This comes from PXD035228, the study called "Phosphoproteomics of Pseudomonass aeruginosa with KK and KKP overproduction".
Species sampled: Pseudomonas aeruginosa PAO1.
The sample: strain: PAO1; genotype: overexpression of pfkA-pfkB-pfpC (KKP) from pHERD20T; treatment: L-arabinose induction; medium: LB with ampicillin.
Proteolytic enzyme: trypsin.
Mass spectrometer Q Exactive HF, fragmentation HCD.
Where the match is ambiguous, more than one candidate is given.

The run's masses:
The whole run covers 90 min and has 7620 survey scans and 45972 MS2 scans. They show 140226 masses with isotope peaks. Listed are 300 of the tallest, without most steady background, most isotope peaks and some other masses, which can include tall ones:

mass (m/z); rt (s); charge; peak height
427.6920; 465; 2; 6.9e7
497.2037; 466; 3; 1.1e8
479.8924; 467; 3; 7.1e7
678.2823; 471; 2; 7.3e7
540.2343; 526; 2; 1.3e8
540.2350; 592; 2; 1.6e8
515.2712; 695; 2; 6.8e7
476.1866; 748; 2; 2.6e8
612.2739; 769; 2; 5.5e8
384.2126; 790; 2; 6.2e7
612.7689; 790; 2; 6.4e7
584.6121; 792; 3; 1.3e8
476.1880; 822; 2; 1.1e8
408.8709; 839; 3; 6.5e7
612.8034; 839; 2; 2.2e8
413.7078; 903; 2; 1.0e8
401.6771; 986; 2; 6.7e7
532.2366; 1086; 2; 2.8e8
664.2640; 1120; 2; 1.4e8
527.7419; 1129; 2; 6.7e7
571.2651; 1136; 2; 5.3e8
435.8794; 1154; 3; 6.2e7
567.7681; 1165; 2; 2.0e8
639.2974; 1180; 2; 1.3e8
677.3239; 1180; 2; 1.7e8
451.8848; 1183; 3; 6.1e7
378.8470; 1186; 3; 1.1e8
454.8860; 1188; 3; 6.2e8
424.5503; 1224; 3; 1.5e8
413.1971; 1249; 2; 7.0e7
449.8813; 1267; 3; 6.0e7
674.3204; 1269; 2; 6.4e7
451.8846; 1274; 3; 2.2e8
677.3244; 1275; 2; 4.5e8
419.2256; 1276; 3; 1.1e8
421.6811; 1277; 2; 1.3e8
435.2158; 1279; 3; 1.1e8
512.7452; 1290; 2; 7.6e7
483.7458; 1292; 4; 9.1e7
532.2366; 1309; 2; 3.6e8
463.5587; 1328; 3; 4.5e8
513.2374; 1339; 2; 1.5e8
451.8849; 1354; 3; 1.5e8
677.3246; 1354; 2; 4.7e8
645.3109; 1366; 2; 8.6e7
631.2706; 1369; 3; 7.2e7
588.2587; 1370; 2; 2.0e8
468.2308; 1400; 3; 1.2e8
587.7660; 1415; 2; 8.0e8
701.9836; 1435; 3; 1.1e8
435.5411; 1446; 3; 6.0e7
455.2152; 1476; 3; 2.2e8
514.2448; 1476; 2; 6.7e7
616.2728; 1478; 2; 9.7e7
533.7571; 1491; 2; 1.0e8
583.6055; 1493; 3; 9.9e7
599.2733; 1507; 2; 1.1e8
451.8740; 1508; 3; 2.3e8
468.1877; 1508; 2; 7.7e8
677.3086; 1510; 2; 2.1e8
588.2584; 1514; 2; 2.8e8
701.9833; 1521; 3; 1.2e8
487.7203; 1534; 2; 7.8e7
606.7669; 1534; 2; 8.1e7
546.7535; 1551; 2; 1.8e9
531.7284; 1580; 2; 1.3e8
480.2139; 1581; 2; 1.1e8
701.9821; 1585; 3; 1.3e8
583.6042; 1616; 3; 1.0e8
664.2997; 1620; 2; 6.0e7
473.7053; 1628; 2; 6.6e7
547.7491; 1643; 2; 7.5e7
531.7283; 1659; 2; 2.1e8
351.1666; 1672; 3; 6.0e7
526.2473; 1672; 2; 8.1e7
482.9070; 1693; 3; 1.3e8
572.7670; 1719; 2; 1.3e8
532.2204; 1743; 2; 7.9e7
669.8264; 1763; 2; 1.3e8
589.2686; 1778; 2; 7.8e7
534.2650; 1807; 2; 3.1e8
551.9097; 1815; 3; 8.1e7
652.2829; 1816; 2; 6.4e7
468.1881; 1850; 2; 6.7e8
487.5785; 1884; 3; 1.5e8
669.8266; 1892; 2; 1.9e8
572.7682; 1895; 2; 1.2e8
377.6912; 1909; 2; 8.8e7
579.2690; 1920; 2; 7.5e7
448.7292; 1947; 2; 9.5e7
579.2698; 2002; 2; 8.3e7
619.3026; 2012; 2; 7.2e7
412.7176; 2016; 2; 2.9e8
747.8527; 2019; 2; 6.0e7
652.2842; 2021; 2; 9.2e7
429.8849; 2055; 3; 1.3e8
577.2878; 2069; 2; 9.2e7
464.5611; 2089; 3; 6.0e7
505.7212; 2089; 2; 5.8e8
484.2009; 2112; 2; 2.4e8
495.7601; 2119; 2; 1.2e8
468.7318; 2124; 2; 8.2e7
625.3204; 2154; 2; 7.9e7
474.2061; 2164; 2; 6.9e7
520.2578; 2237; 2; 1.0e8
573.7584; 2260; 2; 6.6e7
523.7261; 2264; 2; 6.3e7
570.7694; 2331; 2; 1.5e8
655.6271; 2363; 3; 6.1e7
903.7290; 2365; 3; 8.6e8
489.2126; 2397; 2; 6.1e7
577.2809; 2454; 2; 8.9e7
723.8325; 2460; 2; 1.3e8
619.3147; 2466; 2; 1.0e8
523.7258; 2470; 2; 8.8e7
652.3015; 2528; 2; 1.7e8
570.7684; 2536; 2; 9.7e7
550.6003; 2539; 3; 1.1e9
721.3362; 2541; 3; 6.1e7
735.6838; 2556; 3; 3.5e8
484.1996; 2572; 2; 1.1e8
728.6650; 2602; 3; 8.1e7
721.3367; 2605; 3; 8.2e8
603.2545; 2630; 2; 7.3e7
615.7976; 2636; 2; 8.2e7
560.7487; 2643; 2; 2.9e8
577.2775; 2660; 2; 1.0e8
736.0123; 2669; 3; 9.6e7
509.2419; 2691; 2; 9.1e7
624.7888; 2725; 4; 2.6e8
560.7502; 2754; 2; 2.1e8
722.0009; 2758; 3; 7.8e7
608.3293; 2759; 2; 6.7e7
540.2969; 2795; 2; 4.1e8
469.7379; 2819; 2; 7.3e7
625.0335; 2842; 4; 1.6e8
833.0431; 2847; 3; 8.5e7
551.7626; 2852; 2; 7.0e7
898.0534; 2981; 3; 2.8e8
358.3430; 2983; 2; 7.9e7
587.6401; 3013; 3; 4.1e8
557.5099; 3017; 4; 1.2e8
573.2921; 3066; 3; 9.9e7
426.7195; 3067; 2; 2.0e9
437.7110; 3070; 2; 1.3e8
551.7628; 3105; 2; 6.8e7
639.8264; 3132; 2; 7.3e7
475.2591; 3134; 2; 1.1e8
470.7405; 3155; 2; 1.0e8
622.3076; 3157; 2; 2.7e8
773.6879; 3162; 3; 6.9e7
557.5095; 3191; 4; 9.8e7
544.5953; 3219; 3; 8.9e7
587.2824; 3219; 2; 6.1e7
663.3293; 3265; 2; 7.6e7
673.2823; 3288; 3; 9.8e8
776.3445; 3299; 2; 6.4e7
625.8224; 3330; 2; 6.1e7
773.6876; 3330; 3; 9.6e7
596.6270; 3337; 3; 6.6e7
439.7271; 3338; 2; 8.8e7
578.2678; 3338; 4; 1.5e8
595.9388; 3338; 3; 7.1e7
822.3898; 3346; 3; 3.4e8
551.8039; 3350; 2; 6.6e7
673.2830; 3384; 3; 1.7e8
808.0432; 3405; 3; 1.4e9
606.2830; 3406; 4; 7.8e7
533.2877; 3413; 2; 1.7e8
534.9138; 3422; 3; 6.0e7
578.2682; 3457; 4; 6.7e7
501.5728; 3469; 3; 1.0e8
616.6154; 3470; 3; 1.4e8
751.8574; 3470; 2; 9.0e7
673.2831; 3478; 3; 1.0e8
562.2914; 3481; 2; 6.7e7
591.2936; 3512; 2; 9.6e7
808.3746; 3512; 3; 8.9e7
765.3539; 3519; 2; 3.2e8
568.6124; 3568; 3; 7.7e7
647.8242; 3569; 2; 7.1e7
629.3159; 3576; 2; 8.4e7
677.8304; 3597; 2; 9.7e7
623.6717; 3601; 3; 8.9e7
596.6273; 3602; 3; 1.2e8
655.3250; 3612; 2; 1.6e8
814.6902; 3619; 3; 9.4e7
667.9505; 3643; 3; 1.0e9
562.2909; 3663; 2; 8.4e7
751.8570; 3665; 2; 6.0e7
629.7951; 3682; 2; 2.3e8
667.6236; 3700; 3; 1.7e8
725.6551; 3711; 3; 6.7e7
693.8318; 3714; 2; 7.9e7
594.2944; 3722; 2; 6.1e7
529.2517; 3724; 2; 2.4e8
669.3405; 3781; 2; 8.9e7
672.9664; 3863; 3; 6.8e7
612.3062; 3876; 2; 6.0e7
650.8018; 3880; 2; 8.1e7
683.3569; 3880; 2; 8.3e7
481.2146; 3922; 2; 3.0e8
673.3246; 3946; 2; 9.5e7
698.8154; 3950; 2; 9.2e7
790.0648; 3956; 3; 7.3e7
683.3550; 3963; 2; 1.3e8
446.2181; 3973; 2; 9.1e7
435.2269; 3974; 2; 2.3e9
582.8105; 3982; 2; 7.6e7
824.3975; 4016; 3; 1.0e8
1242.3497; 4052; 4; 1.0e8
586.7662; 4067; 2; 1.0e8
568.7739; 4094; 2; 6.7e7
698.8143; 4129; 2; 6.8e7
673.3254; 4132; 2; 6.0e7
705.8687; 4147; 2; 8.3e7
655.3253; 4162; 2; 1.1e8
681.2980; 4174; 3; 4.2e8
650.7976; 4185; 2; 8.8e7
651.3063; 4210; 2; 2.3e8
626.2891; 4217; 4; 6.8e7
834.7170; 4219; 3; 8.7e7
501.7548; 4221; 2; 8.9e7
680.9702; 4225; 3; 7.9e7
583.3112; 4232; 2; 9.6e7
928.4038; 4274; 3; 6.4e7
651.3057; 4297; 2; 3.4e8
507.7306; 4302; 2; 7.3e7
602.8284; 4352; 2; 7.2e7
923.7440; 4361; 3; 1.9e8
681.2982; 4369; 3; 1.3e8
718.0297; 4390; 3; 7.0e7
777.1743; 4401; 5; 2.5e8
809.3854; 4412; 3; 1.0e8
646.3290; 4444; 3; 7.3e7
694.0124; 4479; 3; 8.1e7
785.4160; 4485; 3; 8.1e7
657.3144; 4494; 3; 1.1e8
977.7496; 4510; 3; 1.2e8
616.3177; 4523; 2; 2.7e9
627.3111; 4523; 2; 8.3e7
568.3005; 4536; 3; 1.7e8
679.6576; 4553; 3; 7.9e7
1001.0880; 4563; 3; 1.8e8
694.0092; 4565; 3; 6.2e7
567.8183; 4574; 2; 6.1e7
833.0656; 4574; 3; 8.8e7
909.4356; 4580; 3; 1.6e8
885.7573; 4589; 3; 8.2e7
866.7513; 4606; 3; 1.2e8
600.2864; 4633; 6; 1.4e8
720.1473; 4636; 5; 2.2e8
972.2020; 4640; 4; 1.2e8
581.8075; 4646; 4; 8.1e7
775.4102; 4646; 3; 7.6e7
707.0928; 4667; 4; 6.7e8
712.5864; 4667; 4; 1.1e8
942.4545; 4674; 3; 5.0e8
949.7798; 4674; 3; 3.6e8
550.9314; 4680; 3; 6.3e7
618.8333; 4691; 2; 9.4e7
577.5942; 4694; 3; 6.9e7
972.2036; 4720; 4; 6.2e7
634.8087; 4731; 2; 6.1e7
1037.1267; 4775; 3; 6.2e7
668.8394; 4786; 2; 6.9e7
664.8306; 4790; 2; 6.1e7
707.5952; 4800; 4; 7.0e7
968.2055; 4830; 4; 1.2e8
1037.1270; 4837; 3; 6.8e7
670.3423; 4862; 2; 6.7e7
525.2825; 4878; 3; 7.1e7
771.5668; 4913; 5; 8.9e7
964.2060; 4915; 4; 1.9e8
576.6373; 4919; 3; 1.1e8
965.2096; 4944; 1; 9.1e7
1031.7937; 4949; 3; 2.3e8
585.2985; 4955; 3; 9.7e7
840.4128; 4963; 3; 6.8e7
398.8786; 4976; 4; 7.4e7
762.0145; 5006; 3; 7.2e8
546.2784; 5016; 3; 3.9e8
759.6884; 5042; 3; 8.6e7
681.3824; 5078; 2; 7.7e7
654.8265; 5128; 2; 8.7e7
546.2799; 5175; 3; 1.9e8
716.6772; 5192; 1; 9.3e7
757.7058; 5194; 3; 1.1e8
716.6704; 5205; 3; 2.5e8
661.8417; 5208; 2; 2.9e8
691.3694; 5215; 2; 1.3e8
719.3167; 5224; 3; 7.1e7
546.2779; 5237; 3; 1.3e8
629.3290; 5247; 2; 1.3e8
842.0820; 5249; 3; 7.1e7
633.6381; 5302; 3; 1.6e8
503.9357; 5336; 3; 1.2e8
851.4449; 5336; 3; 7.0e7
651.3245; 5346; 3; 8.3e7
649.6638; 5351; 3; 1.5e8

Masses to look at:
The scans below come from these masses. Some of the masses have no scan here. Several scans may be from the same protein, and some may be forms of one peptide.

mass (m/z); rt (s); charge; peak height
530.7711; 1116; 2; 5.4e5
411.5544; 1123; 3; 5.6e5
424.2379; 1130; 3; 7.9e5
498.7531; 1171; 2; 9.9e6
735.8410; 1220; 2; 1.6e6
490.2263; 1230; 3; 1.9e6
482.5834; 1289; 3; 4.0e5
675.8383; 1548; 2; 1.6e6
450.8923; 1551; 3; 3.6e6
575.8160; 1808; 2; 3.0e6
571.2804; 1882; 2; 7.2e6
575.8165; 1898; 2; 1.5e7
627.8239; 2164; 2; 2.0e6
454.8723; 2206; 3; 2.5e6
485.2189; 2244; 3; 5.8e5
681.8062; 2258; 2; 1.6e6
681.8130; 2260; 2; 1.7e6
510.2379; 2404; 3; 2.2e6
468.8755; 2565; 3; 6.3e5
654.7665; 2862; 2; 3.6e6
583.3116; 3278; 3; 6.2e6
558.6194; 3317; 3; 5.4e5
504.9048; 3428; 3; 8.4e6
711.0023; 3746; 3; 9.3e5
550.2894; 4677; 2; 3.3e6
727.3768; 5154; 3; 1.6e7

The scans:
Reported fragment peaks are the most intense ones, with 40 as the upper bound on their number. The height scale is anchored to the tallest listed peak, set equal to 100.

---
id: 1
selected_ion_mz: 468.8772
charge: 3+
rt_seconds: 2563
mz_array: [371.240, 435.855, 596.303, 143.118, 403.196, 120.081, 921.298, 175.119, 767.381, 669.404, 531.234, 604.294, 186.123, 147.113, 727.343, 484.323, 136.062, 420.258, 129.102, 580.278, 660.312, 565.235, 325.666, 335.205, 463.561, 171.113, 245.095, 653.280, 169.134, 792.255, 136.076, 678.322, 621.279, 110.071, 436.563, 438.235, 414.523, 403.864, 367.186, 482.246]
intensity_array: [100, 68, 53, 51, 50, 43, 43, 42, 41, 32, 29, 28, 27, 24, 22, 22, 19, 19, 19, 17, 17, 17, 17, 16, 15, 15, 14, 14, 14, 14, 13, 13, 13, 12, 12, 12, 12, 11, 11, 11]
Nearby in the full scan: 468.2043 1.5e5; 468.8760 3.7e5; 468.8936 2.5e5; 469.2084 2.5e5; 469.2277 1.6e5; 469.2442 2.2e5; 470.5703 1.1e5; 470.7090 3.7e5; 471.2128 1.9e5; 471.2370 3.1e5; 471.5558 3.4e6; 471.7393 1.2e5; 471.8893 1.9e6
Annotated peaks:
175.119 y1 +R
371.240 y3 +PV
186.123 y3++
484.323 y4 +L
792.255 b7
921.298 b8 +E
110.071 H immonium
Suggested sequence: [+42.0106]-SDTHS[+79.9663]AAELPVR (prob. 0.65); or [+42.0106]-SDT[+79.9663]HSAAELPVR (prob. 0.15); or [+42.0106]-S[+79.9663]DTHSAAELPVR (prob. 0.05)
Source protein: 3-deoxy-D-manno-octulosonate 8-phosphate phosphatase KdsC (PA4458, Q9HVV9)

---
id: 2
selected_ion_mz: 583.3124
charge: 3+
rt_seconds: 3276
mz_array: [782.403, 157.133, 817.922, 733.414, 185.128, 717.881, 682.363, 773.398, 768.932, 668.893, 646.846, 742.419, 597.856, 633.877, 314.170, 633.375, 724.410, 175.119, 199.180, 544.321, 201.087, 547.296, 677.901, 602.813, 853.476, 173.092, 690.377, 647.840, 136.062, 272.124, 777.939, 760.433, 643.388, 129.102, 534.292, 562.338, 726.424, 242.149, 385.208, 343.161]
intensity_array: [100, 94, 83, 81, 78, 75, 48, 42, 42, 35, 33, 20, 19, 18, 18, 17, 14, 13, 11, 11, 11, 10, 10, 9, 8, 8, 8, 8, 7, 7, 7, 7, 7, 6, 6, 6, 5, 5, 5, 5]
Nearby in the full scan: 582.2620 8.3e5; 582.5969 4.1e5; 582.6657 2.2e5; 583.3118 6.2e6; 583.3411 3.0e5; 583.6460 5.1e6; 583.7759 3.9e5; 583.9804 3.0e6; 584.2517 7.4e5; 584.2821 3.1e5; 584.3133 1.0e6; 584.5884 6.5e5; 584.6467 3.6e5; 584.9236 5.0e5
Annotated peaks:
175.119 y1 +R
544.321 y4 +QQL
643.388 y5 +V
547.296 y8++ +LRT[+79.9663]
646.846 y10++ +AQ
682.363 y11++ +A
717.881 y12++ +A
782.403 y13++ +E
817.922 y14++ +A
185.128 b2 +LA
314.170 b3 +E
385.208 b4 +A
602.813 b11++
726.424 y6-H3PO4
562.338 y9-H3PO4++
597.856 y10-H3PO4++
633.375 y11-H3PO4++
668.893 y12-H3PO4++
733.414 y13-H3PO4++
773.398 y13-H2O++
768.932 y14-H3PO4++
157.133 a2
173.092 int(AE-CO)
201.087 int(AE)
242.149 int(QL)
272.124 int(AEA)
343.161 int(AEAA)
633.877 y11-H3PO4++ isotope
Suggested sequence: LAEAAAQLRT[+79.9663]VQQLR (prob. 0.99)
Source protein: ATP synthase epsilon chain (atpC, Q9HT21)

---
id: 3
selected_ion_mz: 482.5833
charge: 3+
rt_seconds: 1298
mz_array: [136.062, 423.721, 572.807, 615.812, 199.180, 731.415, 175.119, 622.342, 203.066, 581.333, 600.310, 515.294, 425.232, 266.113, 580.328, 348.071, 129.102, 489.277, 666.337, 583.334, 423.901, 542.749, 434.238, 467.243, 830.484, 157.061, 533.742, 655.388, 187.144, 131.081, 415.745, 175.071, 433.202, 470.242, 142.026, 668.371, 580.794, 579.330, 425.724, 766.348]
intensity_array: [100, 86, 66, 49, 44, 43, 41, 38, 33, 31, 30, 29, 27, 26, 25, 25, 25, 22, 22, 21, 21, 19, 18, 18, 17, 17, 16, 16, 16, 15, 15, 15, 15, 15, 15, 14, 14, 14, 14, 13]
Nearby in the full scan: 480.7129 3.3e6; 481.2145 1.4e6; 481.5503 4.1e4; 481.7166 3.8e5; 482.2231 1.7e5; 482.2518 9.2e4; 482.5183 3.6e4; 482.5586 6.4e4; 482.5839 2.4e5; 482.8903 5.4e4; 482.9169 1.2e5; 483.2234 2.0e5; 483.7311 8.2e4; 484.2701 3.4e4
Annotated peaks:
175.119 y1 +R
731.415 y8
830.484 y9 +V
415.745 y9++
515.294 y11++ +AQ
572.807 y12++ +D
622.342 y13++ +V
203.066 b2 +SD
175.071 a2
Suggested sequence: SDVDAQVGAAKASAR (prob. 0.90)
Source protein: Polyhydroxyalkanoate synthesis protein PhaF (phaF, Q9HUC3)

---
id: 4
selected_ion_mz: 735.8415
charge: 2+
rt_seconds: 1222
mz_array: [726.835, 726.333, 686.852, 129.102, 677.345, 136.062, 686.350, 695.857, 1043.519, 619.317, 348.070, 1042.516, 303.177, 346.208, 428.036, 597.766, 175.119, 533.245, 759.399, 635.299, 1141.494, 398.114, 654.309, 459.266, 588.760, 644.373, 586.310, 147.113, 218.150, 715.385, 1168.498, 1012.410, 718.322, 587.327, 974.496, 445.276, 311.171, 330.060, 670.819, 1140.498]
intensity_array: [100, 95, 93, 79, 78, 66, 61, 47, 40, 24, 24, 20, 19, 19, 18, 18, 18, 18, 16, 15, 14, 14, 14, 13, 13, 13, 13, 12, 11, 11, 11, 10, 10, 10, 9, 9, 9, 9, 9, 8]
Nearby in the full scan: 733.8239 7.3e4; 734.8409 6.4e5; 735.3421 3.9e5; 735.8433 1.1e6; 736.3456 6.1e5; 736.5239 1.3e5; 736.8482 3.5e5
Annotated peaks:
147.113 y1 +K
218.150 y2 +A
346.208 y4 +GA
445.276 y5 +V
644.373 y7 +AQ
759.399 y8 +D
1140.498 y11 +S[+79.9663]DV
129.102 y1-H2O
1042.516 y11-H3PO4
311.171 b3-H2O
1043.519 y11-H3PO4 isotope
1141.494 y11 isotope
Suggested sequence: EAKS[+79.9663]DVDAQVGAAK with an M+2 precursor (prob. 0.98)
Source protein: Polyhydroxyalkanoate synthesis protein PhaF (phaF, Q9HUC3)

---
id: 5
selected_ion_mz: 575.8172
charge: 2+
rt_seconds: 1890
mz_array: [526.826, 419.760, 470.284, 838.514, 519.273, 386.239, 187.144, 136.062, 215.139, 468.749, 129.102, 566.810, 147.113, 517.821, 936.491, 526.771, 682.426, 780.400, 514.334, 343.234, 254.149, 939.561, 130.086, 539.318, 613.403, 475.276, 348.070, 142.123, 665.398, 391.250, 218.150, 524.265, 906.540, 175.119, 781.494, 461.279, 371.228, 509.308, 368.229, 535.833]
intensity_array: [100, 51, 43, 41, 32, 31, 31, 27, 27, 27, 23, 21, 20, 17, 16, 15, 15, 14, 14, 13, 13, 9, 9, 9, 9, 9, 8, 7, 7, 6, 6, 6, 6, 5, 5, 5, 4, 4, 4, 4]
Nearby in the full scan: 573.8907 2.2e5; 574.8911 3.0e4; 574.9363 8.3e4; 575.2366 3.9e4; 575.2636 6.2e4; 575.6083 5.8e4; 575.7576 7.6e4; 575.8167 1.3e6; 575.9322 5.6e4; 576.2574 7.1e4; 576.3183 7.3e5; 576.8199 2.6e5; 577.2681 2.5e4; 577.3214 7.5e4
Annotated peaks:
147.113 y1 +K
218.150 y2 +A
386.239 y4 +PA
514.334 y5 +K
613.403 y6 +V
780.400 y7 +S[+79.9663]
936.491 y9 +GV
468.749 y9++
519.273 y10++ +T
215.139 b2 +LT
371.228 b4 +GV
129.102 y1-H2O
130.086 y1-NH3
368.229 y4-H2O
682.426 y7-H3PO4
781.494 y8-H3PO4
391.250 y8-H3PO4++
838.514 y9-H3PO4
419.760 y9-H3PO4++
939.561 y10-H3PO4
470.284 y10-H3PO4++
254.149 b3-H2O
539.318 b6-H3PO4
906.540 b10-H3PO4
187.144 a2
343.234 a4
526.826 precursor-H3PO4++
566.810 precursor-H2O++
Suggested sequence: LTGVS[+79.9663]VKPAAK (prob. 0.99)
Source protein: Polyhydroxyalkanoate synthesis protein PhaF (phaF, Q9HUC3)

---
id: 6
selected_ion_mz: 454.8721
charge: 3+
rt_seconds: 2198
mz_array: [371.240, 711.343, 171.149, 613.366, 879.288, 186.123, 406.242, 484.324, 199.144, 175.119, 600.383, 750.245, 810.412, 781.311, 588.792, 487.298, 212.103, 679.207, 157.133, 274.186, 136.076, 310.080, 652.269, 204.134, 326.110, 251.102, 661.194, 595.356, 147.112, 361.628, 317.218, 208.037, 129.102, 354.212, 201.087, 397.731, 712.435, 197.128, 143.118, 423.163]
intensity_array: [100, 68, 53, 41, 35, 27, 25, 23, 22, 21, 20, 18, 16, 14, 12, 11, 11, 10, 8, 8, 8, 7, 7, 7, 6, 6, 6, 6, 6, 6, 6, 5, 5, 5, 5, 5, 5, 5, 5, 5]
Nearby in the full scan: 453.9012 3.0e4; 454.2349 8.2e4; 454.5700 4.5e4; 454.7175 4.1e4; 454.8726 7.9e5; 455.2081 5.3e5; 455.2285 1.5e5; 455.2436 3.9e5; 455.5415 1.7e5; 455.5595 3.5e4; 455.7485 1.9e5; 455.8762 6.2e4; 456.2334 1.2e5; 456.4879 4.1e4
Annotated peaks:
175.119 y1 +R
274.186 y2 +V
371.240 y3 +P
186.123 y3++
484.324 y4 +L
613.366 y5 +E
679.207 b6
750.245 b7 +A
879.288 b8 +E
354.212 y3-NH3
595.356 y5-H2O
423.163 b4-H3PO4
661.194 b6-H2O
652.269 b7-H3PO4
781.311 b8-H3PO4
197.128 int(PV)
201.087 int(AE)
Suggested sequence: SDT[+79.9663]HSAAELPVR (prob. 0.55); or SDTHS[+79.9663]AAELPVR (prob. 0.25); or S[+79.9663]DTHSAAELPVR (prob. 0.15)
Source protein: 3-deoxy-D-manno-octulosonate 8-phosphate phosphatase KdsC (PA4458, Q9HVV9)

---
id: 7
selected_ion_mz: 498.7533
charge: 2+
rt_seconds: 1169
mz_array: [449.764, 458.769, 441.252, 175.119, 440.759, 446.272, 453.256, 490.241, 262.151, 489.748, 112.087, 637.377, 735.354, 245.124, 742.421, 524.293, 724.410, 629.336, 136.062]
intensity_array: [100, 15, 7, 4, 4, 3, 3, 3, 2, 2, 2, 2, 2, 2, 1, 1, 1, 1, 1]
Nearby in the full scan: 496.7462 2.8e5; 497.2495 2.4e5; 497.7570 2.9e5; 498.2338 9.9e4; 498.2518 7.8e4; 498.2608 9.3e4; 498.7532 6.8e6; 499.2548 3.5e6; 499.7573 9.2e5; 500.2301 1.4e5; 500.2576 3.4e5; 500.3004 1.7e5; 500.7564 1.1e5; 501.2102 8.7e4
Annotated peaks:
175.119 y1 +R
262.151 y2 +S
446.272 y4 +AI
735.354 b6
245.124 y2-NH3
629.336 y6-H3PO4
742.421 y7-H3PO4
453.256 b4-H3PO4
524.293 b5-H3PO4
637.377 b6-H3PO4
724.410 b7-H3PO4
449.764 precursor-H3PO4++
489.748 precursor-H2O++
490.241 precursor-NH3++
112.087 R-NH3 immonium
Suggested sequence: RLNS[+79.9663]AISR (prob. 0.99)
Source protein: Polyhydroxyalkanoate synthesis protein PhaF (phaF, Q9HUC3)

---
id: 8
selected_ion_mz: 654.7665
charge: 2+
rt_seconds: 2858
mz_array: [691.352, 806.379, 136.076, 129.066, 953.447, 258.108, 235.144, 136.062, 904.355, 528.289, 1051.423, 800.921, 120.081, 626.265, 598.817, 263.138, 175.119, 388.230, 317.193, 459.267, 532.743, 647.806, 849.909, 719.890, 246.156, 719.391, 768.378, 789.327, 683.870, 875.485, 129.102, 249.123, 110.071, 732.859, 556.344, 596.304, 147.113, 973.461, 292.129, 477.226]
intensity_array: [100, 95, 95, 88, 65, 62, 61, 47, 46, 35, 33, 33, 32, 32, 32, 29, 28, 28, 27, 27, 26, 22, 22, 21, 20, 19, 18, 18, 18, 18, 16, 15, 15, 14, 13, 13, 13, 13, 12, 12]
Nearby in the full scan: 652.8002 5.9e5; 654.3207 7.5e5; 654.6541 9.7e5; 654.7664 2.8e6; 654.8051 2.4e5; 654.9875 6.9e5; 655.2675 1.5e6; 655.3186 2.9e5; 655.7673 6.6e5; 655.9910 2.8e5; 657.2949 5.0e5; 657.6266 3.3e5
Annotated peaks:
175.119 y1 +R
246.156 y2 +A
317.193 y3 +A
388.230 y4 +A
459.267 y5 +A
626.265 y6 +S[+79.9663]
789.327 y7 +Y
904.355 y8 +D
1051.423 y9 +F
129.066 b2 +GA
258.108 b3 +E
528.289 y6-H3PO4
691.352 y7-H3PO4
806.379 y8-H3PO4
953.447 y9-H3PO4
477.226 y9-H3PO4++
120.081 F immonium
136.076 Y immonium
Suggested sequence: GAEFDYS[+79.9663]AAAAR (prob. 0.99)
Source protein: ATP synthase epsilon chain (atpC, Q9HT21)

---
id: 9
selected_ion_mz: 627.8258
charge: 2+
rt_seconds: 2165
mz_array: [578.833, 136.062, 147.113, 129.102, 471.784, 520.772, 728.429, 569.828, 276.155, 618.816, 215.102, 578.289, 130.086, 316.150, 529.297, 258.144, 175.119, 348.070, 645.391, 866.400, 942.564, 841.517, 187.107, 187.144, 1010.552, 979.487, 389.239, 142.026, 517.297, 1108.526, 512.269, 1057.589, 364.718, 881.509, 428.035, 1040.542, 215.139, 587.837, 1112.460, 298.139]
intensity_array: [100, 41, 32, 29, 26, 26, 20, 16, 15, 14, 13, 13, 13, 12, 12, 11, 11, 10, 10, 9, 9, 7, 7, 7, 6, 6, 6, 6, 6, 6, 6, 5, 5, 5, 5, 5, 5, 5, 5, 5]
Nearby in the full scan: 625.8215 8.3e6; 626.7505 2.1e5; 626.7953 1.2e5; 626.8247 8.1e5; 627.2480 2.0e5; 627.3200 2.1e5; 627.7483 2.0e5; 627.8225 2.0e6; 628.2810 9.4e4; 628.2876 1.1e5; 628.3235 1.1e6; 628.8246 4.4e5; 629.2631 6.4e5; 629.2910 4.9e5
Annotated peaks:
147.113 y1 +K
276.155 y2 +E
389.239 y3 +I
517.297 y4 +Q
645.391 y5 +K
1040.542 y8 +TLT[+79.9663]
520.772 y8++
578.289 y9++ +D
215.102 b2 +VD
316.150 b3 +T
866.400 b7
979.487 b8 +I
1108.526 b9 +E
129.102 y1-H2O
130.086 y1-NH3
258.144 y2-H2O
728.429 y6-H3PO4
364.718 y6-H3PO4++
841.517 y7-H3PO4
942.564 y8-H3PO4
471.784 y8-H3PO4++
1057.589 y9-H3PO4
529.297 y9-H3PO4++
298.139 b3-H2O
512.269 b5-H3PO4
881.509 b8-H3PO4
1010.552 b9-H3PO4
187.107 a2
578.833 precursor-H3PO4++
618.816 precursor-H2O++
187.144 int(TL-CO)
215.139 int(TL)
Suggested sequence: VDTLT[+79.9663]KQIEK (prob. 0.99)
Source protein: Polyhydroxyalkanoate synthesis protein PhaF (phaF, Q9HUC3)

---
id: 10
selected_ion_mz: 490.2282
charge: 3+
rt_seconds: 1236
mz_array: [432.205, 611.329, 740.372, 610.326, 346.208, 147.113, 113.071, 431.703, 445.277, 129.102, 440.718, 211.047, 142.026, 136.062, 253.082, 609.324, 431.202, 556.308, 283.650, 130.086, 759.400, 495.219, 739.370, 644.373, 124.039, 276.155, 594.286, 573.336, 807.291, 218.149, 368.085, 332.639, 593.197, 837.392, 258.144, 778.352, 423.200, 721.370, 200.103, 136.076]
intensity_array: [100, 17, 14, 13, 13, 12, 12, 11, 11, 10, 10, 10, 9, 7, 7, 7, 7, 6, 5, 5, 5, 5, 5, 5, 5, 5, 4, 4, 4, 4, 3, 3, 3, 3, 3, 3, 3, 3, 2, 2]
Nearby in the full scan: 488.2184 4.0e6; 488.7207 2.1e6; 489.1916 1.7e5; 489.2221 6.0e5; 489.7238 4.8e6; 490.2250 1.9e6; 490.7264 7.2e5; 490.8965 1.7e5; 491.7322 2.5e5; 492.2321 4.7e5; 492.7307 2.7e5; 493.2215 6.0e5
Annotated peaks:
147.113 y1 +K
218.149 y2 +A
346.208 y4 +GA
445.277 y5 +V
573.336 y6 +Q
644.373 y7 +A
759.400 y8 +D
129.102 y1-H2O
130.086 y1-NH3
556.308 y6-NH3
593.197 b5-H2O
807.291 b7-H2O
Suggested sequence: EAKS[+79.9663]DVDAQVGAAK (prob. 0.99)
Source protein: Polyhydroxyalkanoate synthesis protein PhaF (phaF, Q9HUC3)

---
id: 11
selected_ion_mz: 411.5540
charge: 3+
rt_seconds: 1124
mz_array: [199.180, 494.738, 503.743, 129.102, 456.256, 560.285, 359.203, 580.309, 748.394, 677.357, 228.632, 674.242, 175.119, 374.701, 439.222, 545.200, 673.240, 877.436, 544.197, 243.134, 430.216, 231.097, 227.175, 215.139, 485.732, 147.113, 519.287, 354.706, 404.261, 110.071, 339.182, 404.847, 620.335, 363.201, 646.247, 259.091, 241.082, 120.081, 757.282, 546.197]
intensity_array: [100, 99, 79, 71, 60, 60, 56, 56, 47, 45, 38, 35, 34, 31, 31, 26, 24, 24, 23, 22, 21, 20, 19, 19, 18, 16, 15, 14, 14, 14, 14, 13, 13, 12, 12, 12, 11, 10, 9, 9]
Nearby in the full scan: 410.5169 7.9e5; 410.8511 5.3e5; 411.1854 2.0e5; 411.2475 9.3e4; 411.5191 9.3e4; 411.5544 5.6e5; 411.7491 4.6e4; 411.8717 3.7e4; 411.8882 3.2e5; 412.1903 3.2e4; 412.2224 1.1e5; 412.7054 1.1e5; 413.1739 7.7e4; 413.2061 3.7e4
Annotated peaks:
175.119 y1 +R
404.261 y3 +KT
519.287 y4 +D
620.335 y5 +T
677.357 y6 +G
339.182 y6++
748.394 y7 +A
374.701 y7++
877.436 y8 +E
439.222 y8++
503.743 y9++ +E
560.285 y10++ +L
227.175 b2 +LL
430.216 y8-H2O++
494.738 y9-H2O++
199.180 a2
215.139 int(LE-CO)
231.097 int(EE-CO)
241.082 int(EE-H2O)
243.134 int(LE)
259.091 int(EE)
Suggested sequence: LLEEAGTDKTR (prob. 0.99)
Source protein: RidA family protein (PA5303, Q9HTQ1)

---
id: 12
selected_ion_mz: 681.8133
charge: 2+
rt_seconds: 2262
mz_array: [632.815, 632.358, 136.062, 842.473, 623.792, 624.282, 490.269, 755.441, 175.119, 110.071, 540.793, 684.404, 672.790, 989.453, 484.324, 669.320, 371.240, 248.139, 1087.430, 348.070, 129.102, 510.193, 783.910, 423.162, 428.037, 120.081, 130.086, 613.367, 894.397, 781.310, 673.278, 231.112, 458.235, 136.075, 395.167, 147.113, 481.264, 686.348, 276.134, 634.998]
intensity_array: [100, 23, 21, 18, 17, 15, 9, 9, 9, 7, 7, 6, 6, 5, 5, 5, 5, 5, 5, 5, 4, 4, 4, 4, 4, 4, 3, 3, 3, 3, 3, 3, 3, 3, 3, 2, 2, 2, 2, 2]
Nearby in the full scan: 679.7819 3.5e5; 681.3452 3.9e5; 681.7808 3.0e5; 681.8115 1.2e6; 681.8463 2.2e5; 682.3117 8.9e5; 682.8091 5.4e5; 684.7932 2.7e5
Annotated peaks:
175.119 y1 +R
371.240 y3 +PV
484.324 y4 +L
613.367 y5 +E
684.404 y6 +A
755.441 y7 +A
842.473 y8 +S
490.269 y9++ +H
540.793 y10++ +T
481.264 y9-H2O++
423.162 b4-H3PO4
510.193 b5-H3PO4
781.310 b8-H3PO4
894.397 b9-H3PO4
632.815 precursor-H3PO4++
110.071 H immonium
Suggested sequence: S[+79.9663]DTHSAAELPVR (prob. 0.85)
Source protein: 3-deoxy-D-manno-octulosonate 8-phosphate phosphatase KdsC (PA4458, Q9HVV9)

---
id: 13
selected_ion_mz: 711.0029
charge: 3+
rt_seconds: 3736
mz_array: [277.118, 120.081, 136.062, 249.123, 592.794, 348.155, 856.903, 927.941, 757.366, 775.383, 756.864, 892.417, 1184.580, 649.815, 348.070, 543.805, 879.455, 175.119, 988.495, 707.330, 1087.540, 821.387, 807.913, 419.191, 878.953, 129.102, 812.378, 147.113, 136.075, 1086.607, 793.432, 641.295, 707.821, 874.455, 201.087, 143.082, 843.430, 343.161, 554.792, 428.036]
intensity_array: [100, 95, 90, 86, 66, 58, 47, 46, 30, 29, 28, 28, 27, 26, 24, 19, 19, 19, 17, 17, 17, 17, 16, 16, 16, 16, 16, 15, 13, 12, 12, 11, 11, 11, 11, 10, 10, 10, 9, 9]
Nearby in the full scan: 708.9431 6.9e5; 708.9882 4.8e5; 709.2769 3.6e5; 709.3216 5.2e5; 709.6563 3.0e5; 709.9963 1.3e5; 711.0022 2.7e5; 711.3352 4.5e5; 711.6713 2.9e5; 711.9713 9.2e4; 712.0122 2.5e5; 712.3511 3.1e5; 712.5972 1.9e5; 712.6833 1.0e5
Annotated peaks:
175.119 y1 +R
1184.580 y10
592.794 y10++
649.815 y11++ +N
707.330 y12++ +D
756.864 y13++ +V
821.387 y14++ +E
856.903 y15++ +A
892.417 y16++ +A
927.941 y17++ +A
277.118 b2 +FE
348.155 b3 +A
419.191 b4 +A
793.432 y7-H3PO4
1086.607 y10-H3PO4
543.805 y10-H3PO4++
812.378 y14-H2O++
807.913 y15-H3PO4++
843.430 y16-H3PO4++
878.953 y17-H3PO4++
249.123 a2
143.082 int(AA)
201.087 int(EA)
343.161 int(EAAA)
120.081 F immonium
757.366 y13++ isotope
879.455 y17-H3PO4++ isotope
Suggested sequence: FEAAAEVDNPPVHS[+79.9663]AEVIR (prob. 0.99)
Source protein: DUF3301 domain-containing protein (PA5515, Q9HT58)

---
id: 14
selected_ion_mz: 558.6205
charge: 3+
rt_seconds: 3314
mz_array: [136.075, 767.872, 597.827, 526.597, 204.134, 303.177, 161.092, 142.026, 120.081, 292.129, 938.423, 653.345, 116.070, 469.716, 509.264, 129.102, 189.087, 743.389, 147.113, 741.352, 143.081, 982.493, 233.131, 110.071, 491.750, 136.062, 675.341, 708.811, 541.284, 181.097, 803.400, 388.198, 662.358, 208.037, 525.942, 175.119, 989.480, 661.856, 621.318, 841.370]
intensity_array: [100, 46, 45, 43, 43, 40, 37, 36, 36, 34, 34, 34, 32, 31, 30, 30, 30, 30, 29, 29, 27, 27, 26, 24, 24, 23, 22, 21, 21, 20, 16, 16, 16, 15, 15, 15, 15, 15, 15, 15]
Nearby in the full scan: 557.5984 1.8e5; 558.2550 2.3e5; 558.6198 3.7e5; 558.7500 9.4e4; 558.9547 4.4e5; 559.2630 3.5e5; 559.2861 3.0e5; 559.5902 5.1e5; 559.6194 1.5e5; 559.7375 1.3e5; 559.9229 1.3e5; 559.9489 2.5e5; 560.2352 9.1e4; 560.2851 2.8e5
Annotated peaks:
147.113 y1 +K
204.134 y2 +G
741.352 y7
982.493 y9 +LQ
491.750 y9++
541.284 y10++ +V
597.827 y11++ +L
661.856 y12++ +Q
743.389 y13++ +Y
189.087 b2 +ST
129.102 y1-H2O
653.345 y12-NH3++
675.341 b6-NH3
161.092 a2
292.129 int(YQ)
110.071 H immonium
136.075 Y immonium
662.358 y12++ isotope
Suggested sequence: STYQLVLQHDVADGK (prob. 0.99)
Source protein: Dehydrogenase (PA0943, Q9I515)

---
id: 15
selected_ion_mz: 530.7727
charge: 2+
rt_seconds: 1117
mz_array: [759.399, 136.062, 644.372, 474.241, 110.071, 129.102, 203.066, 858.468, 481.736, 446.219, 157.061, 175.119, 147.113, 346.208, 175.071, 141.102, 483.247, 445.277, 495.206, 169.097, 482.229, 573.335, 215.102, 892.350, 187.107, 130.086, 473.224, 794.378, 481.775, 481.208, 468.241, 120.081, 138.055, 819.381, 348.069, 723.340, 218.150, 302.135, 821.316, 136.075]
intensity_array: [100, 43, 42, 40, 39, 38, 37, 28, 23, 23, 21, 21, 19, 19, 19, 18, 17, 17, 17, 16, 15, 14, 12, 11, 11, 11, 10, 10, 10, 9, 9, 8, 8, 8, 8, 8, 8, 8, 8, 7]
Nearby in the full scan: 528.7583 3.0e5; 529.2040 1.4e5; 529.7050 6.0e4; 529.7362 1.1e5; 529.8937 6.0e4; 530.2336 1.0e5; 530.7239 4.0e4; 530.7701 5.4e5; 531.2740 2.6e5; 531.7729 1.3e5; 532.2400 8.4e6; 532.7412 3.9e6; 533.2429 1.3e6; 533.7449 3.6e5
Relative to scan 3, this peptide measures about 385.20 Da lighter. Shared peaks include that scan's b2. Shifted by that mass: scan 3's y8 to 346.208 (y4 here), y9 to 445.277 (y5 here).
Annotated peaks:
147.113 y1 +K
218.150 y2 +A
346.208 y4 +GA
445.277 y5 +V
573.335 y6 +Q
644.372 y7 +A
759.399 y8 +D
858.468 y9 +V
203.066 b2 +SD
302.135 b3 +V
129.102 y1-H2O
130.086 y1-NH3
175.071 a2
187.107 int(DV-CO)
215.102 int(DV)
Suggested sequence: SDVDAQVGAAK (prob. 0.90)
Source protein: Polyhydroxyalkanoate synthesis protein PhaF (phaF, Q9HUC3)

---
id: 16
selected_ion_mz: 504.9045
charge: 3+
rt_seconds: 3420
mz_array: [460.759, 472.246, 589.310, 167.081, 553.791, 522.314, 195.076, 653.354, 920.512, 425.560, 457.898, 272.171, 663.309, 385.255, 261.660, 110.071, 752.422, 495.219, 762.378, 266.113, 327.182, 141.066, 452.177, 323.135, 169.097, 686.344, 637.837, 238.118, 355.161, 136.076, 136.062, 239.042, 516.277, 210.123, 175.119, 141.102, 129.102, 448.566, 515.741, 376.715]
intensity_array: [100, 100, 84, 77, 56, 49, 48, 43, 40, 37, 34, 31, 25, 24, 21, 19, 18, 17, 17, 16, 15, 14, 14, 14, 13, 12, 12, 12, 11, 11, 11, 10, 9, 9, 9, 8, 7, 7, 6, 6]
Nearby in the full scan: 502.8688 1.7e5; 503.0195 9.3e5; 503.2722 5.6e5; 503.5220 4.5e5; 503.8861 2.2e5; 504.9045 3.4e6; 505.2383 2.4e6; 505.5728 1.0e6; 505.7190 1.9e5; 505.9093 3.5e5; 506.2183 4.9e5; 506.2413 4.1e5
Annotated peaks:
175.119 y1 +R
272.171 y2 +P
385.255 y3 +I
522.314 y4 +H
261.660 y4++
653.354 y5 +M
327.182 y5++
752.422 y6 +V
376.715 y6++
920.512 y8 +PA
460.759 y8++
553.791 y10++ +GE
589.310 y11++ +A
637.837 y12++ +P
425.560 y12+++
239.042 b2 +AS[+79.9663]
516.277 y9-H2O++
141.066 b2-H3PO4
238.118 b3-H3PO4
495.219 b6-H3PO4
663.309 b8-H3PO4
762.378 b9-H3PO4
515.741 b11-H3PO4++
472.246 precursor-H3PO4+++
141.102 int(PA-CO)
169.097 int(PA)
355.161 int(PAGE)
110.071 H immonium
Suggested sequence: AS[+79.9663]PAGEPAVMHIPR (prob. 0.99)
Source protein: Phosphonates import ATP-binding protein PhnC 1 (phnC1, Q9HYT0)

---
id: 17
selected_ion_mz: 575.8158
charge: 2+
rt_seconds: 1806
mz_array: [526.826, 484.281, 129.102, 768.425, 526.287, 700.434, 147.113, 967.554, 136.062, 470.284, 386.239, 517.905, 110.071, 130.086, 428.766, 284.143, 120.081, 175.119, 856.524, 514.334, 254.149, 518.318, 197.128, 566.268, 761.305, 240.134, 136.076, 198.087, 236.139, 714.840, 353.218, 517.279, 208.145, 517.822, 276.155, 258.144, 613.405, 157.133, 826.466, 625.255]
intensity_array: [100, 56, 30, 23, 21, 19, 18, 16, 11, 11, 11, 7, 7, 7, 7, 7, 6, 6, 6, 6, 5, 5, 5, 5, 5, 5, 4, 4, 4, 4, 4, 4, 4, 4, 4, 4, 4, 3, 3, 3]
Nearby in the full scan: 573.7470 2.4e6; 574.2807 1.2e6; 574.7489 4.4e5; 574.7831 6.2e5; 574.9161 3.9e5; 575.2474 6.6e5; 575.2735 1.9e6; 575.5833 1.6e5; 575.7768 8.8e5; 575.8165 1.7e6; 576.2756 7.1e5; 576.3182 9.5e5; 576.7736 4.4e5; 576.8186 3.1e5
The same precursor as scan 5. A modification may sit on another residue here, which would move the fragments between the two sites. The peaks in common include scan 5's y1, y4, y5 and y6.
Annotated peaks:
147.113 y1 +K
386.239 y4 +PAA
514.334 y5 +K
613.405 y6 +V
700.434 y7 +S
856.524 y9 +GV
428.766 y9++
129.102 y1-H2O
130.086 y1-NH3
470.284 y10-H3PO4++
197.128 b2-H3PO4
254.149 b3-H3PO4
353.218 b4-H3PO4
526.826 precursor-H3PO4++
240.134 int(PAA)
Suggested sequence: LT[+79.9663]GVSVKPAAK (prob. 0.99)
Source protein: Polyhydroxyalkanoate synthesis protein PhaF (phaF, Q9HUC3)

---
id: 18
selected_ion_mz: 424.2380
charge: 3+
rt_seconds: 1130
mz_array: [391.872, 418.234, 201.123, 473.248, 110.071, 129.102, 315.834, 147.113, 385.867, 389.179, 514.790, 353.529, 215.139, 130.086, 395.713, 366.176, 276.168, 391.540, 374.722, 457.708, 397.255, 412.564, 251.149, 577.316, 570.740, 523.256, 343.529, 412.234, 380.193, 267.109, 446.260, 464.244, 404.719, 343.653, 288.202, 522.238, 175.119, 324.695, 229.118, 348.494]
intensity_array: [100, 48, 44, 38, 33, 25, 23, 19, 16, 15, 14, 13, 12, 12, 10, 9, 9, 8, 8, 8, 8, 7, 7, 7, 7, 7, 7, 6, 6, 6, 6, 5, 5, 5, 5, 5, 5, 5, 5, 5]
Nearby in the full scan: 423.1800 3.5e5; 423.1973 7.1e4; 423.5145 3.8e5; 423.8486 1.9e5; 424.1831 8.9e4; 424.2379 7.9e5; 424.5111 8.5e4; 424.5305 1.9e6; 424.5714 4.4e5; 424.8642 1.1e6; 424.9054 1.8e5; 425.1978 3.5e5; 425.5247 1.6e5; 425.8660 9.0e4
Annotated peaks:
147.113 y1 +K
577.316 y5
446.260 y8++ +SKV
514.790 y9++ +H
343.529 y9+++
380.193 b3 +ELH
129.102 y1-H2O
130.086 y1-NH3
215.139 a2
418.234 precursor-H2O+++
110.071 H immonium
Suggested sequence: ELHSKVDTLTK (prob. 0.90)
Source protein: Polyhydroxyalkanoate synthesis protein PhaF (phaF, Q9HUC3)

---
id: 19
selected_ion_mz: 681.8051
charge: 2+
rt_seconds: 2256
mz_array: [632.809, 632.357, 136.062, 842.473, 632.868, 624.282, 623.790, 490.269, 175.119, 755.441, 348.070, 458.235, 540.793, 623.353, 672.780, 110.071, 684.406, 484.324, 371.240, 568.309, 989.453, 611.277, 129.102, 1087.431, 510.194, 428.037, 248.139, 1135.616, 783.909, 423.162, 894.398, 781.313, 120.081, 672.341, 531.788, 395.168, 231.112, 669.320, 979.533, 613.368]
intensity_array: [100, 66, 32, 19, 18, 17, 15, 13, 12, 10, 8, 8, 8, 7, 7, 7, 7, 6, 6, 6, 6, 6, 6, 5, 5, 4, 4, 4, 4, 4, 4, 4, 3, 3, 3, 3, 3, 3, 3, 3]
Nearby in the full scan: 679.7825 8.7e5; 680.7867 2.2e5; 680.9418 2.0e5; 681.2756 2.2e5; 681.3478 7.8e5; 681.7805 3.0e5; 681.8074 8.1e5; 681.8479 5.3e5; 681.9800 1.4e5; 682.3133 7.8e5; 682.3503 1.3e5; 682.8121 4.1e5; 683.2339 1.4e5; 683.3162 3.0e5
The same precursor as scan 12 and at about the same time. Recurring here: scan 12's y3, y4, y5, y6, y7, y8, y9++ and y10++.
Annotated peaks:
175.119 y1 +R
371.240 y3 +PV
484.324 y4 +L
613.368 y5 +E
684.406 y6 +A
755.441 y7 +A
842.473 y8 +S
979.533 y9 +H
490.269 y9++
540.793 y10++ +T
531.788 y10-H2O++
423.162 b4-H3PO4
510.194 b5-H3PO4
781.313 b8-H3PO4
894.398 b9-H3PO4
110.071 H immonium
Suggested sequence: S[+79.9663]DTHSAAELPVR (prob. 0.80); or SDT[+79.9663]HSAAELPVR (prob. 0.15)
Source protein: 3-deoxy-D-manno-octulosonate 8-phosphate phosphatase KdsC (PA4458, Q9HVV9)

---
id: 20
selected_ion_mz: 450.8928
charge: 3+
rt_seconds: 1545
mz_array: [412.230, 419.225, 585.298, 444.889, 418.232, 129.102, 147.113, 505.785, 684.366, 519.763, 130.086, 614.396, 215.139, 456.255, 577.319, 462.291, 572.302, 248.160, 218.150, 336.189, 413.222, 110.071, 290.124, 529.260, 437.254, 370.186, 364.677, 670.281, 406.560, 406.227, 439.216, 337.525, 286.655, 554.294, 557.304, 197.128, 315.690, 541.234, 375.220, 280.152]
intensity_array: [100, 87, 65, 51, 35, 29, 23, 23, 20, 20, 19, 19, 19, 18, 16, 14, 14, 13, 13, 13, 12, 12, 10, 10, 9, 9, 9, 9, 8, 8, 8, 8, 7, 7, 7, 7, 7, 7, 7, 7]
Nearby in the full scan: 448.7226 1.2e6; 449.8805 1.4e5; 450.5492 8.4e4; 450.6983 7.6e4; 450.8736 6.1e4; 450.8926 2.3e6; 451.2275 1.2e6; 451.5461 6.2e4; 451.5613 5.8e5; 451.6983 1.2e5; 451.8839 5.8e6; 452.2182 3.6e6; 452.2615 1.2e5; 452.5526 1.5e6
Relative to scan 18, the neutral mass is about 79.96 Da heavier. Recurring here: that scan's y1 and y5. Moved by the same mass, divided by the ion's charge: scan 18's y9+++ to 370.186.
Annotated peaks:
147.113 y1 +K
248.160 y2 +T
462.291 y4 +TL
577.319 y5 +D
370.186 y9+++
129.102 y1-H2O
130.086 y1-NH3
437.254 y8-H3PO4++
505.785 y9-H3PO4++
215.139 a2
418.232 precursor-H3PO4+++
444.889 precursor-H2O+++
110.071 H immonium
Suggested sequence: ELHS[+79.9663]KVDTLTK (prob. 0.99)
Source protein: Polyhydroxyalkanoate synthesis protein PhaF (phaF, Q9HUC3)

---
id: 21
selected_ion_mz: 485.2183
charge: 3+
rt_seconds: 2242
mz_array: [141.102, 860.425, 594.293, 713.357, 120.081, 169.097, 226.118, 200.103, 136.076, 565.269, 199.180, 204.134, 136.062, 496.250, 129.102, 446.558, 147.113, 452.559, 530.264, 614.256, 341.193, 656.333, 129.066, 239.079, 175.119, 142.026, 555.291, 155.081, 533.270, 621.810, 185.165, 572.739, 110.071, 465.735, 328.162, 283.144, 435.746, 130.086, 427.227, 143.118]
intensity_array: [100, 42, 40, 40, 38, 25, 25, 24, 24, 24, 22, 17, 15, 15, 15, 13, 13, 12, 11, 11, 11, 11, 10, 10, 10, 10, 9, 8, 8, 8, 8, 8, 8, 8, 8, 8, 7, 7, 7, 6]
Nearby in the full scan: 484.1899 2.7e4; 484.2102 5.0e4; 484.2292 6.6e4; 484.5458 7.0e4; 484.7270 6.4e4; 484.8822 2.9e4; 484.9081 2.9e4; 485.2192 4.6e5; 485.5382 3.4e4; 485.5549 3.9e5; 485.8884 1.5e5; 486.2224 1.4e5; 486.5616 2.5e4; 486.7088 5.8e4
Annotated peaks:
147.113 y1 +K
204.134 y2 +G
341.193 y3 +H
555.291 y5 +DV
656.333 y6 +T
713.357 y7 +G
860.425 y8 +F
530.264 y10++ +AQ
594.293 y12++ +GA
129.102 y1-H2O
130.086 y1-NH3
169.097 b2-H3PO4
226.118 b3-H3PO4
496.250 b6-H3PO4
239.079 a2
452.559 precursor-H3PO4+++
129.066 int(GA)
200.103 int(AQ)
328.162 int(GAAQ)
110.071 H immonium
120.081 F immonium
Suggested sequence: S[+79.9663]VGAAQFGTDVHGK (prob. 0.99)
Source protein: Probable 2-hydroxyacid dehydrogenase (PA2263, Q9I1L0)

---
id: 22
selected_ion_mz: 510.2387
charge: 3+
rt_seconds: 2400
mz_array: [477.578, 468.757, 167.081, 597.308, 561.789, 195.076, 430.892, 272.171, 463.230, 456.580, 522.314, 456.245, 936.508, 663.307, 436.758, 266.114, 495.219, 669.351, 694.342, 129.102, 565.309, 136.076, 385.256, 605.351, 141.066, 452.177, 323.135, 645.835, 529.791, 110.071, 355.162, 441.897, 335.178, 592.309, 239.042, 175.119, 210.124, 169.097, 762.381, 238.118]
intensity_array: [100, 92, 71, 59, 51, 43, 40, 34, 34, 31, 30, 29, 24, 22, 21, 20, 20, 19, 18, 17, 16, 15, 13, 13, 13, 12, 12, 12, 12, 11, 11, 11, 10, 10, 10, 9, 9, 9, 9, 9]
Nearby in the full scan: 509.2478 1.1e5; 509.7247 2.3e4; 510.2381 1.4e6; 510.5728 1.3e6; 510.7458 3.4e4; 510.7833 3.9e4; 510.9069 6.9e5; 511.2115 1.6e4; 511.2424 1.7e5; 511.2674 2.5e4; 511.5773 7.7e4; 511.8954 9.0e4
Compared with scan 16, the neutral mass is about 16.00 Da heavier. The peaks in common include that scan's b2, y1, y2, y3 and y4. Moved by the same mass, divided by the ion's charge: scan 16's y5 to 669.351, y5++ to 335.178, y8 to 936.508, y8++ to 468.757, y10++ to 561.789.
Annotated peaks:
175.119 y1 +R
272.171 y2 +P
385.256 y3 +I
522.314 y4 +H
669.351 y5 +M[+15.9949]
335.178 y5++
936.508 y8 +PAV
468.757 y8++
561.789 y10++ +GE
597.308 y11++ +A
645.835 y12++ +P
430.892 y12+++
239.042 b2 +AS[+79.9663]
605.351 y5-CH4SO
436.758 y8-CH4SO++
529.791 y10-CH4SO++
565.309 y11-CH4SO++
141.066 b2-H3PO4
238.118 b3-H3PO4
495.219 b6-H3PO4
663.307 b8-H3PO4
762.381 b9-H3PO4
477.578 precursor-H3PO4+++
169.097 int(PA)
355.162 int(PAGE)
110.071 H immonium
Suggested sequence: AS[+79.9663]PAGEPAVM[+15.9949]HIPR (prob. 0.99)
Source protein: Phosphonates import ATP-binding protein PhnC 1 (phnC1, Q9HYT0)

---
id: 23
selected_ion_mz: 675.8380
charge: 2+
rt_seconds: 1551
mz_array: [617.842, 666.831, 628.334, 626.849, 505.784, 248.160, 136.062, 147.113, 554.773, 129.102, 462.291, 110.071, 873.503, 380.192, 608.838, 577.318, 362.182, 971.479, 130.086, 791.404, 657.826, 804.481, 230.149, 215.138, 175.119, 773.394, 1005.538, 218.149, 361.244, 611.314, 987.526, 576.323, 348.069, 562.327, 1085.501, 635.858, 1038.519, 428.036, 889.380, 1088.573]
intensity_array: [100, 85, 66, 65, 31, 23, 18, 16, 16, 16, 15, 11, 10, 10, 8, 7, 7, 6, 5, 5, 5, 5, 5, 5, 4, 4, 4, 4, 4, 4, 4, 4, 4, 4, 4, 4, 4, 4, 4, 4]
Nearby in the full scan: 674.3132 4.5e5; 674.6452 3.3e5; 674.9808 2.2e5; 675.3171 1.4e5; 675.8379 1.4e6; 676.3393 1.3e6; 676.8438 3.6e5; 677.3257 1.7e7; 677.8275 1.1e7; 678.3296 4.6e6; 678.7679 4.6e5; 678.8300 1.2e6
Same neutral mass as scan 20, in a different charge state and at about the same time. Shared peaks include scan 20's y1, y2, y4 and y5.
Annotated peaks:
147.113 y1 +K
248.160 y2 +T
361.244 y3 +L
462.291 y4 +T
577.318 y5 +D
804.481 y7 +KV
971.479 y8 +S[+79.9663]
554.773 y9++ +H
611.314 y10++ +L
380.192 b3 +ELH
889.380 b7
129.102 y1-H2O
130.086 y1-NH3
230.149 y2-H2O
873.503 y8-H3PO4
505.784 y9-H3PO4++
562.327 y10-H3PO4++
362.182 b3-H2O
791.404 b7-H3PO4
1005.538 b9-H3PO4
1085.501 b9-H2O
215.138 a2
626.849 precursor-H3PO4++
666.831 precursor-H2O++
110.071 H immonium
Suggested sequence: ELHS[+79.9663]KVDTLTK (prob. 0.99)
Source protein: Polyhydroxyalkanoate synthesis protein PhaF (phaF, Q9HUC3)

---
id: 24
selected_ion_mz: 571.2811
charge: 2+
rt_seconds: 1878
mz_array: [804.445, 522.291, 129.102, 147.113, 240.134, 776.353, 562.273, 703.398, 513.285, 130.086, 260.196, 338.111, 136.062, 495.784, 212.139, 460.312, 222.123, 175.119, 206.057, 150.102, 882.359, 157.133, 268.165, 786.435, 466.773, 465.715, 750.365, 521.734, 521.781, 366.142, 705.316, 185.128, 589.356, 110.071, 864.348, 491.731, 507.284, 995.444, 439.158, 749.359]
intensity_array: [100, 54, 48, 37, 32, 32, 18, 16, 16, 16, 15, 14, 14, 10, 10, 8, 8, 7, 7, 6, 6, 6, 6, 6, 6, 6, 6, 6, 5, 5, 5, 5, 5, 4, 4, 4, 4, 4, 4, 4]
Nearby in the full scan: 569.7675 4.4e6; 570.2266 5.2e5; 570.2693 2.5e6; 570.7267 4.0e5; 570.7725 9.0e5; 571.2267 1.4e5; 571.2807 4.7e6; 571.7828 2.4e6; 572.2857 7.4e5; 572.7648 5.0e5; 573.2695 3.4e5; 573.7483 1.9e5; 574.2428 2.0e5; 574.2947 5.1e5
Annotated peaks:
147.113 y1 +K
260.196 y2 +L
460.312 y4 +SL
589.356 y5 +E
703.398 y6 +N
804.445 y7 +T
466.773 y8++ +K
338.111 b2 +[+42.0106]-S[+79.9663]K
439.158 b3 +T
882.359 b7
995.444 b8 +L
129.102 y1-H2O
130.086 y1-NH3
786.435 y7-H2O
240.134 b2-H3PO4
864.348 b7-H2O
522.291 precursor-H3PO4++
562.273 precursor-H2O++
Suggested sequence: [+42.0106]-S[+79.9663]KTNESLLK (prob. 0.99)
Source protein: 5-aminovalerate aminotransferase DavT (davT, Q9I6M4)

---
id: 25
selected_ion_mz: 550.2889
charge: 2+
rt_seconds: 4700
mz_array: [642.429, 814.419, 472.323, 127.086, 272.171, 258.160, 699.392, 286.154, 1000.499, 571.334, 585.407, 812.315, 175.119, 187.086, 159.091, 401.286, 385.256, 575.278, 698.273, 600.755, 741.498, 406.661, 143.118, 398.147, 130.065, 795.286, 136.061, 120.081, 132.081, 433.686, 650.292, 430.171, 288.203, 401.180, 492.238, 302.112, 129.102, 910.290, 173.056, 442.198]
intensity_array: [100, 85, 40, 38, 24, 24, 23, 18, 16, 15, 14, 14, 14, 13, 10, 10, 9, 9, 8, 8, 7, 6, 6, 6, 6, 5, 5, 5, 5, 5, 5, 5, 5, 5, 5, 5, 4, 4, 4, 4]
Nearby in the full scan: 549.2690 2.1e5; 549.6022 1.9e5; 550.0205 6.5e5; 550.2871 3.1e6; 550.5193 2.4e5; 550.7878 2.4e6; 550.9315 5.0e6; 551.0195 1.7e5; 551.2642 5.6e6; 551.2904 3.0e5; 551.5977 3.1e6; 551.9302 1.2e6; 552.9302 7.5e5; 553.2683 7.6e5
Annotated peaks:
175.119 y1 +R
272.171 y2 +P
385.256 y3 +L
571.334 y4 +W
699.392 y5 +Q
814.419 y6 +D
1000.499 y7 +W
286.154 b2 +VW
401.180 b3 +D
492.238 y7-NH3++
258.160 a2
302.112 int(WD)
430.171 int(WDQ)
159.091 W immonium
Suggested sequence: VWDQWLPR (prob. 0.99)
Source protein: RidA family protein (PA5303, Q9HTQ1)

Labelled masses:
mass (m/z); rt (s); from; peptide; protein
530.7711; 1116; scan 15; SDVDAQVGAAK; phaF
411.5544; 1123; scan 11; LLEEAGTDKTR; RidA family protein (Q9HTQ1)
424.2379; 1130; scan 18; ELHSKVDTLTK; phaF
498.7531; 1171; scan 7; RLNS[+79.9663]AISR; phaF
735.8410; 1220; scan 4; EAKS[+79.9663]DVDAQVGAAK with an M+2 precursor; phaF
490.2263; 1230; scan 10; EAKS[+79.9663]DVDAQVGAAK; phaF
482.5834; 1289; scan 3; SDVDAQVGAAKASAR; phaF
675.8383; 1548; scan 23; ELHS[+79.9663]KVDTLTK; phaF
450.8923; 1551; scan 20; ELHS[+79.9663]KVDTLTK; phaF
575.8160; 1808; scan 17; LT[+79.9663]GVSVKPAAK; phaF
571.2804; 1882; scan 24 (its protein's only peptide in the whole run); [+42.0106]-S[+79.9663]KTNESLLK; davT (rests on one peptide)
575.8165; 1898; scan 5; LTGVS[+79.9663]VKPAAK; phaF
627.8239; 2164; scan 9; VDTLT[+79.9663]KQIEK; phaF
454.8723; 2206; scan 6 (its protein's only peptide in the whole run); SDT[+79.9663]HSAAELPVR (site uncertain); 3-deoxy-D-manno-octulosonate 8-phosphate phosphatase KdsC (Q9HVV9) (rests on one peptide)
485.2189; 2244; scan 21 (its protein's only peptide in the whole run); S[+79.9663]VGAAQFGTDVHGK; Probable 2-hydroxyacid dehydrogenase (Q9I1L0) (rests on one peptide)
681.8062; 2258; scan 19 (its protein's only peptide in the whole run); S[+79.9663]DTHSAAELPVR (site uncertain); 3-deoxy-D-manno-octulosonate 8-phosphate phosphatase KdsC (Q9HVV9) (rests on one peptide)
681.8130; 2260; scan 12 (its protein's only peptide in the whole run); S[+79.9663]DTHSAAELPVR; 3-deoxy-D-manno-octulosonate 8-phosphate phosphatase KdsC (Q9HVV9) (rests on one peptide)
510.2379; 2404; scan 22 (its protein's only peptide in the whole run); AS[+79.9663]PAGEPAVM[+15.9949]HIPR; phnC1 (rests on one peptide)
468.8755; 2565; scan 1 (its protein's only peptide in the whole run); [+42.0106]-SDTHS[+79.9663]AAELPVR (site uncertain); 3-deoxy-D-manno-octulosonate 8-phosphate phosphatase KdsC (Q9HVV9) (rests on one peptide)
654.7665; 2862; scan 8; GAEFDYS[+79.9663]AAAAR; atpC
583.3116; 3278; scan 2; LAEAAAQLRT[+79.9663]VQQLR; atpC
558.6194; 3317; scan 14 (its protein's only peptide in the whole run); STYQLVLQHDVADGK; Dehydrogenase (Q9I515) (rests on one peptide)
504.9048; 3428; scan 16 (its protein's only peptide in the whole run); AS[+79.9663]PAGEPAVMHIPR; phnC1 (rests on one peptide)
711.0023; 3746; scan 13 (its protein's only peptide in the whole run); FEAAAEVDNPPVHS[+79.9663]AEVIR; DUF3301 domain-containing protein (Q9HT58) (rests on one peptide)
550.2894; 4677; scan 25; VWDQWLPR; RidA family protein (Q9HTQ1)
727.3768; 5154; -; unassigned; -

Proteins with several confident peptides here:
- Scans 2 and 8: 2 peptides of ATP synthase epsilon chain (atpC, Q9HT21). These scans cover residues 110-136 of its 141 residues.
- Scans 3, 4, 5, 7, 9, 10, 15, 17, 18, 20 and 23: 7 peptides of Polyhydroxyalkanoate synthesis protein PhaF (phaF, Q9HUC3). These scans cover residues 56-73, 100-107 and 118-143 of its 309 residues.
- Scans 11 and 25: 2 peptides of RidA family protein (PA5303, Q9HTQ1). These scans cover residues 50-60 and 81-88 of its 117 residues.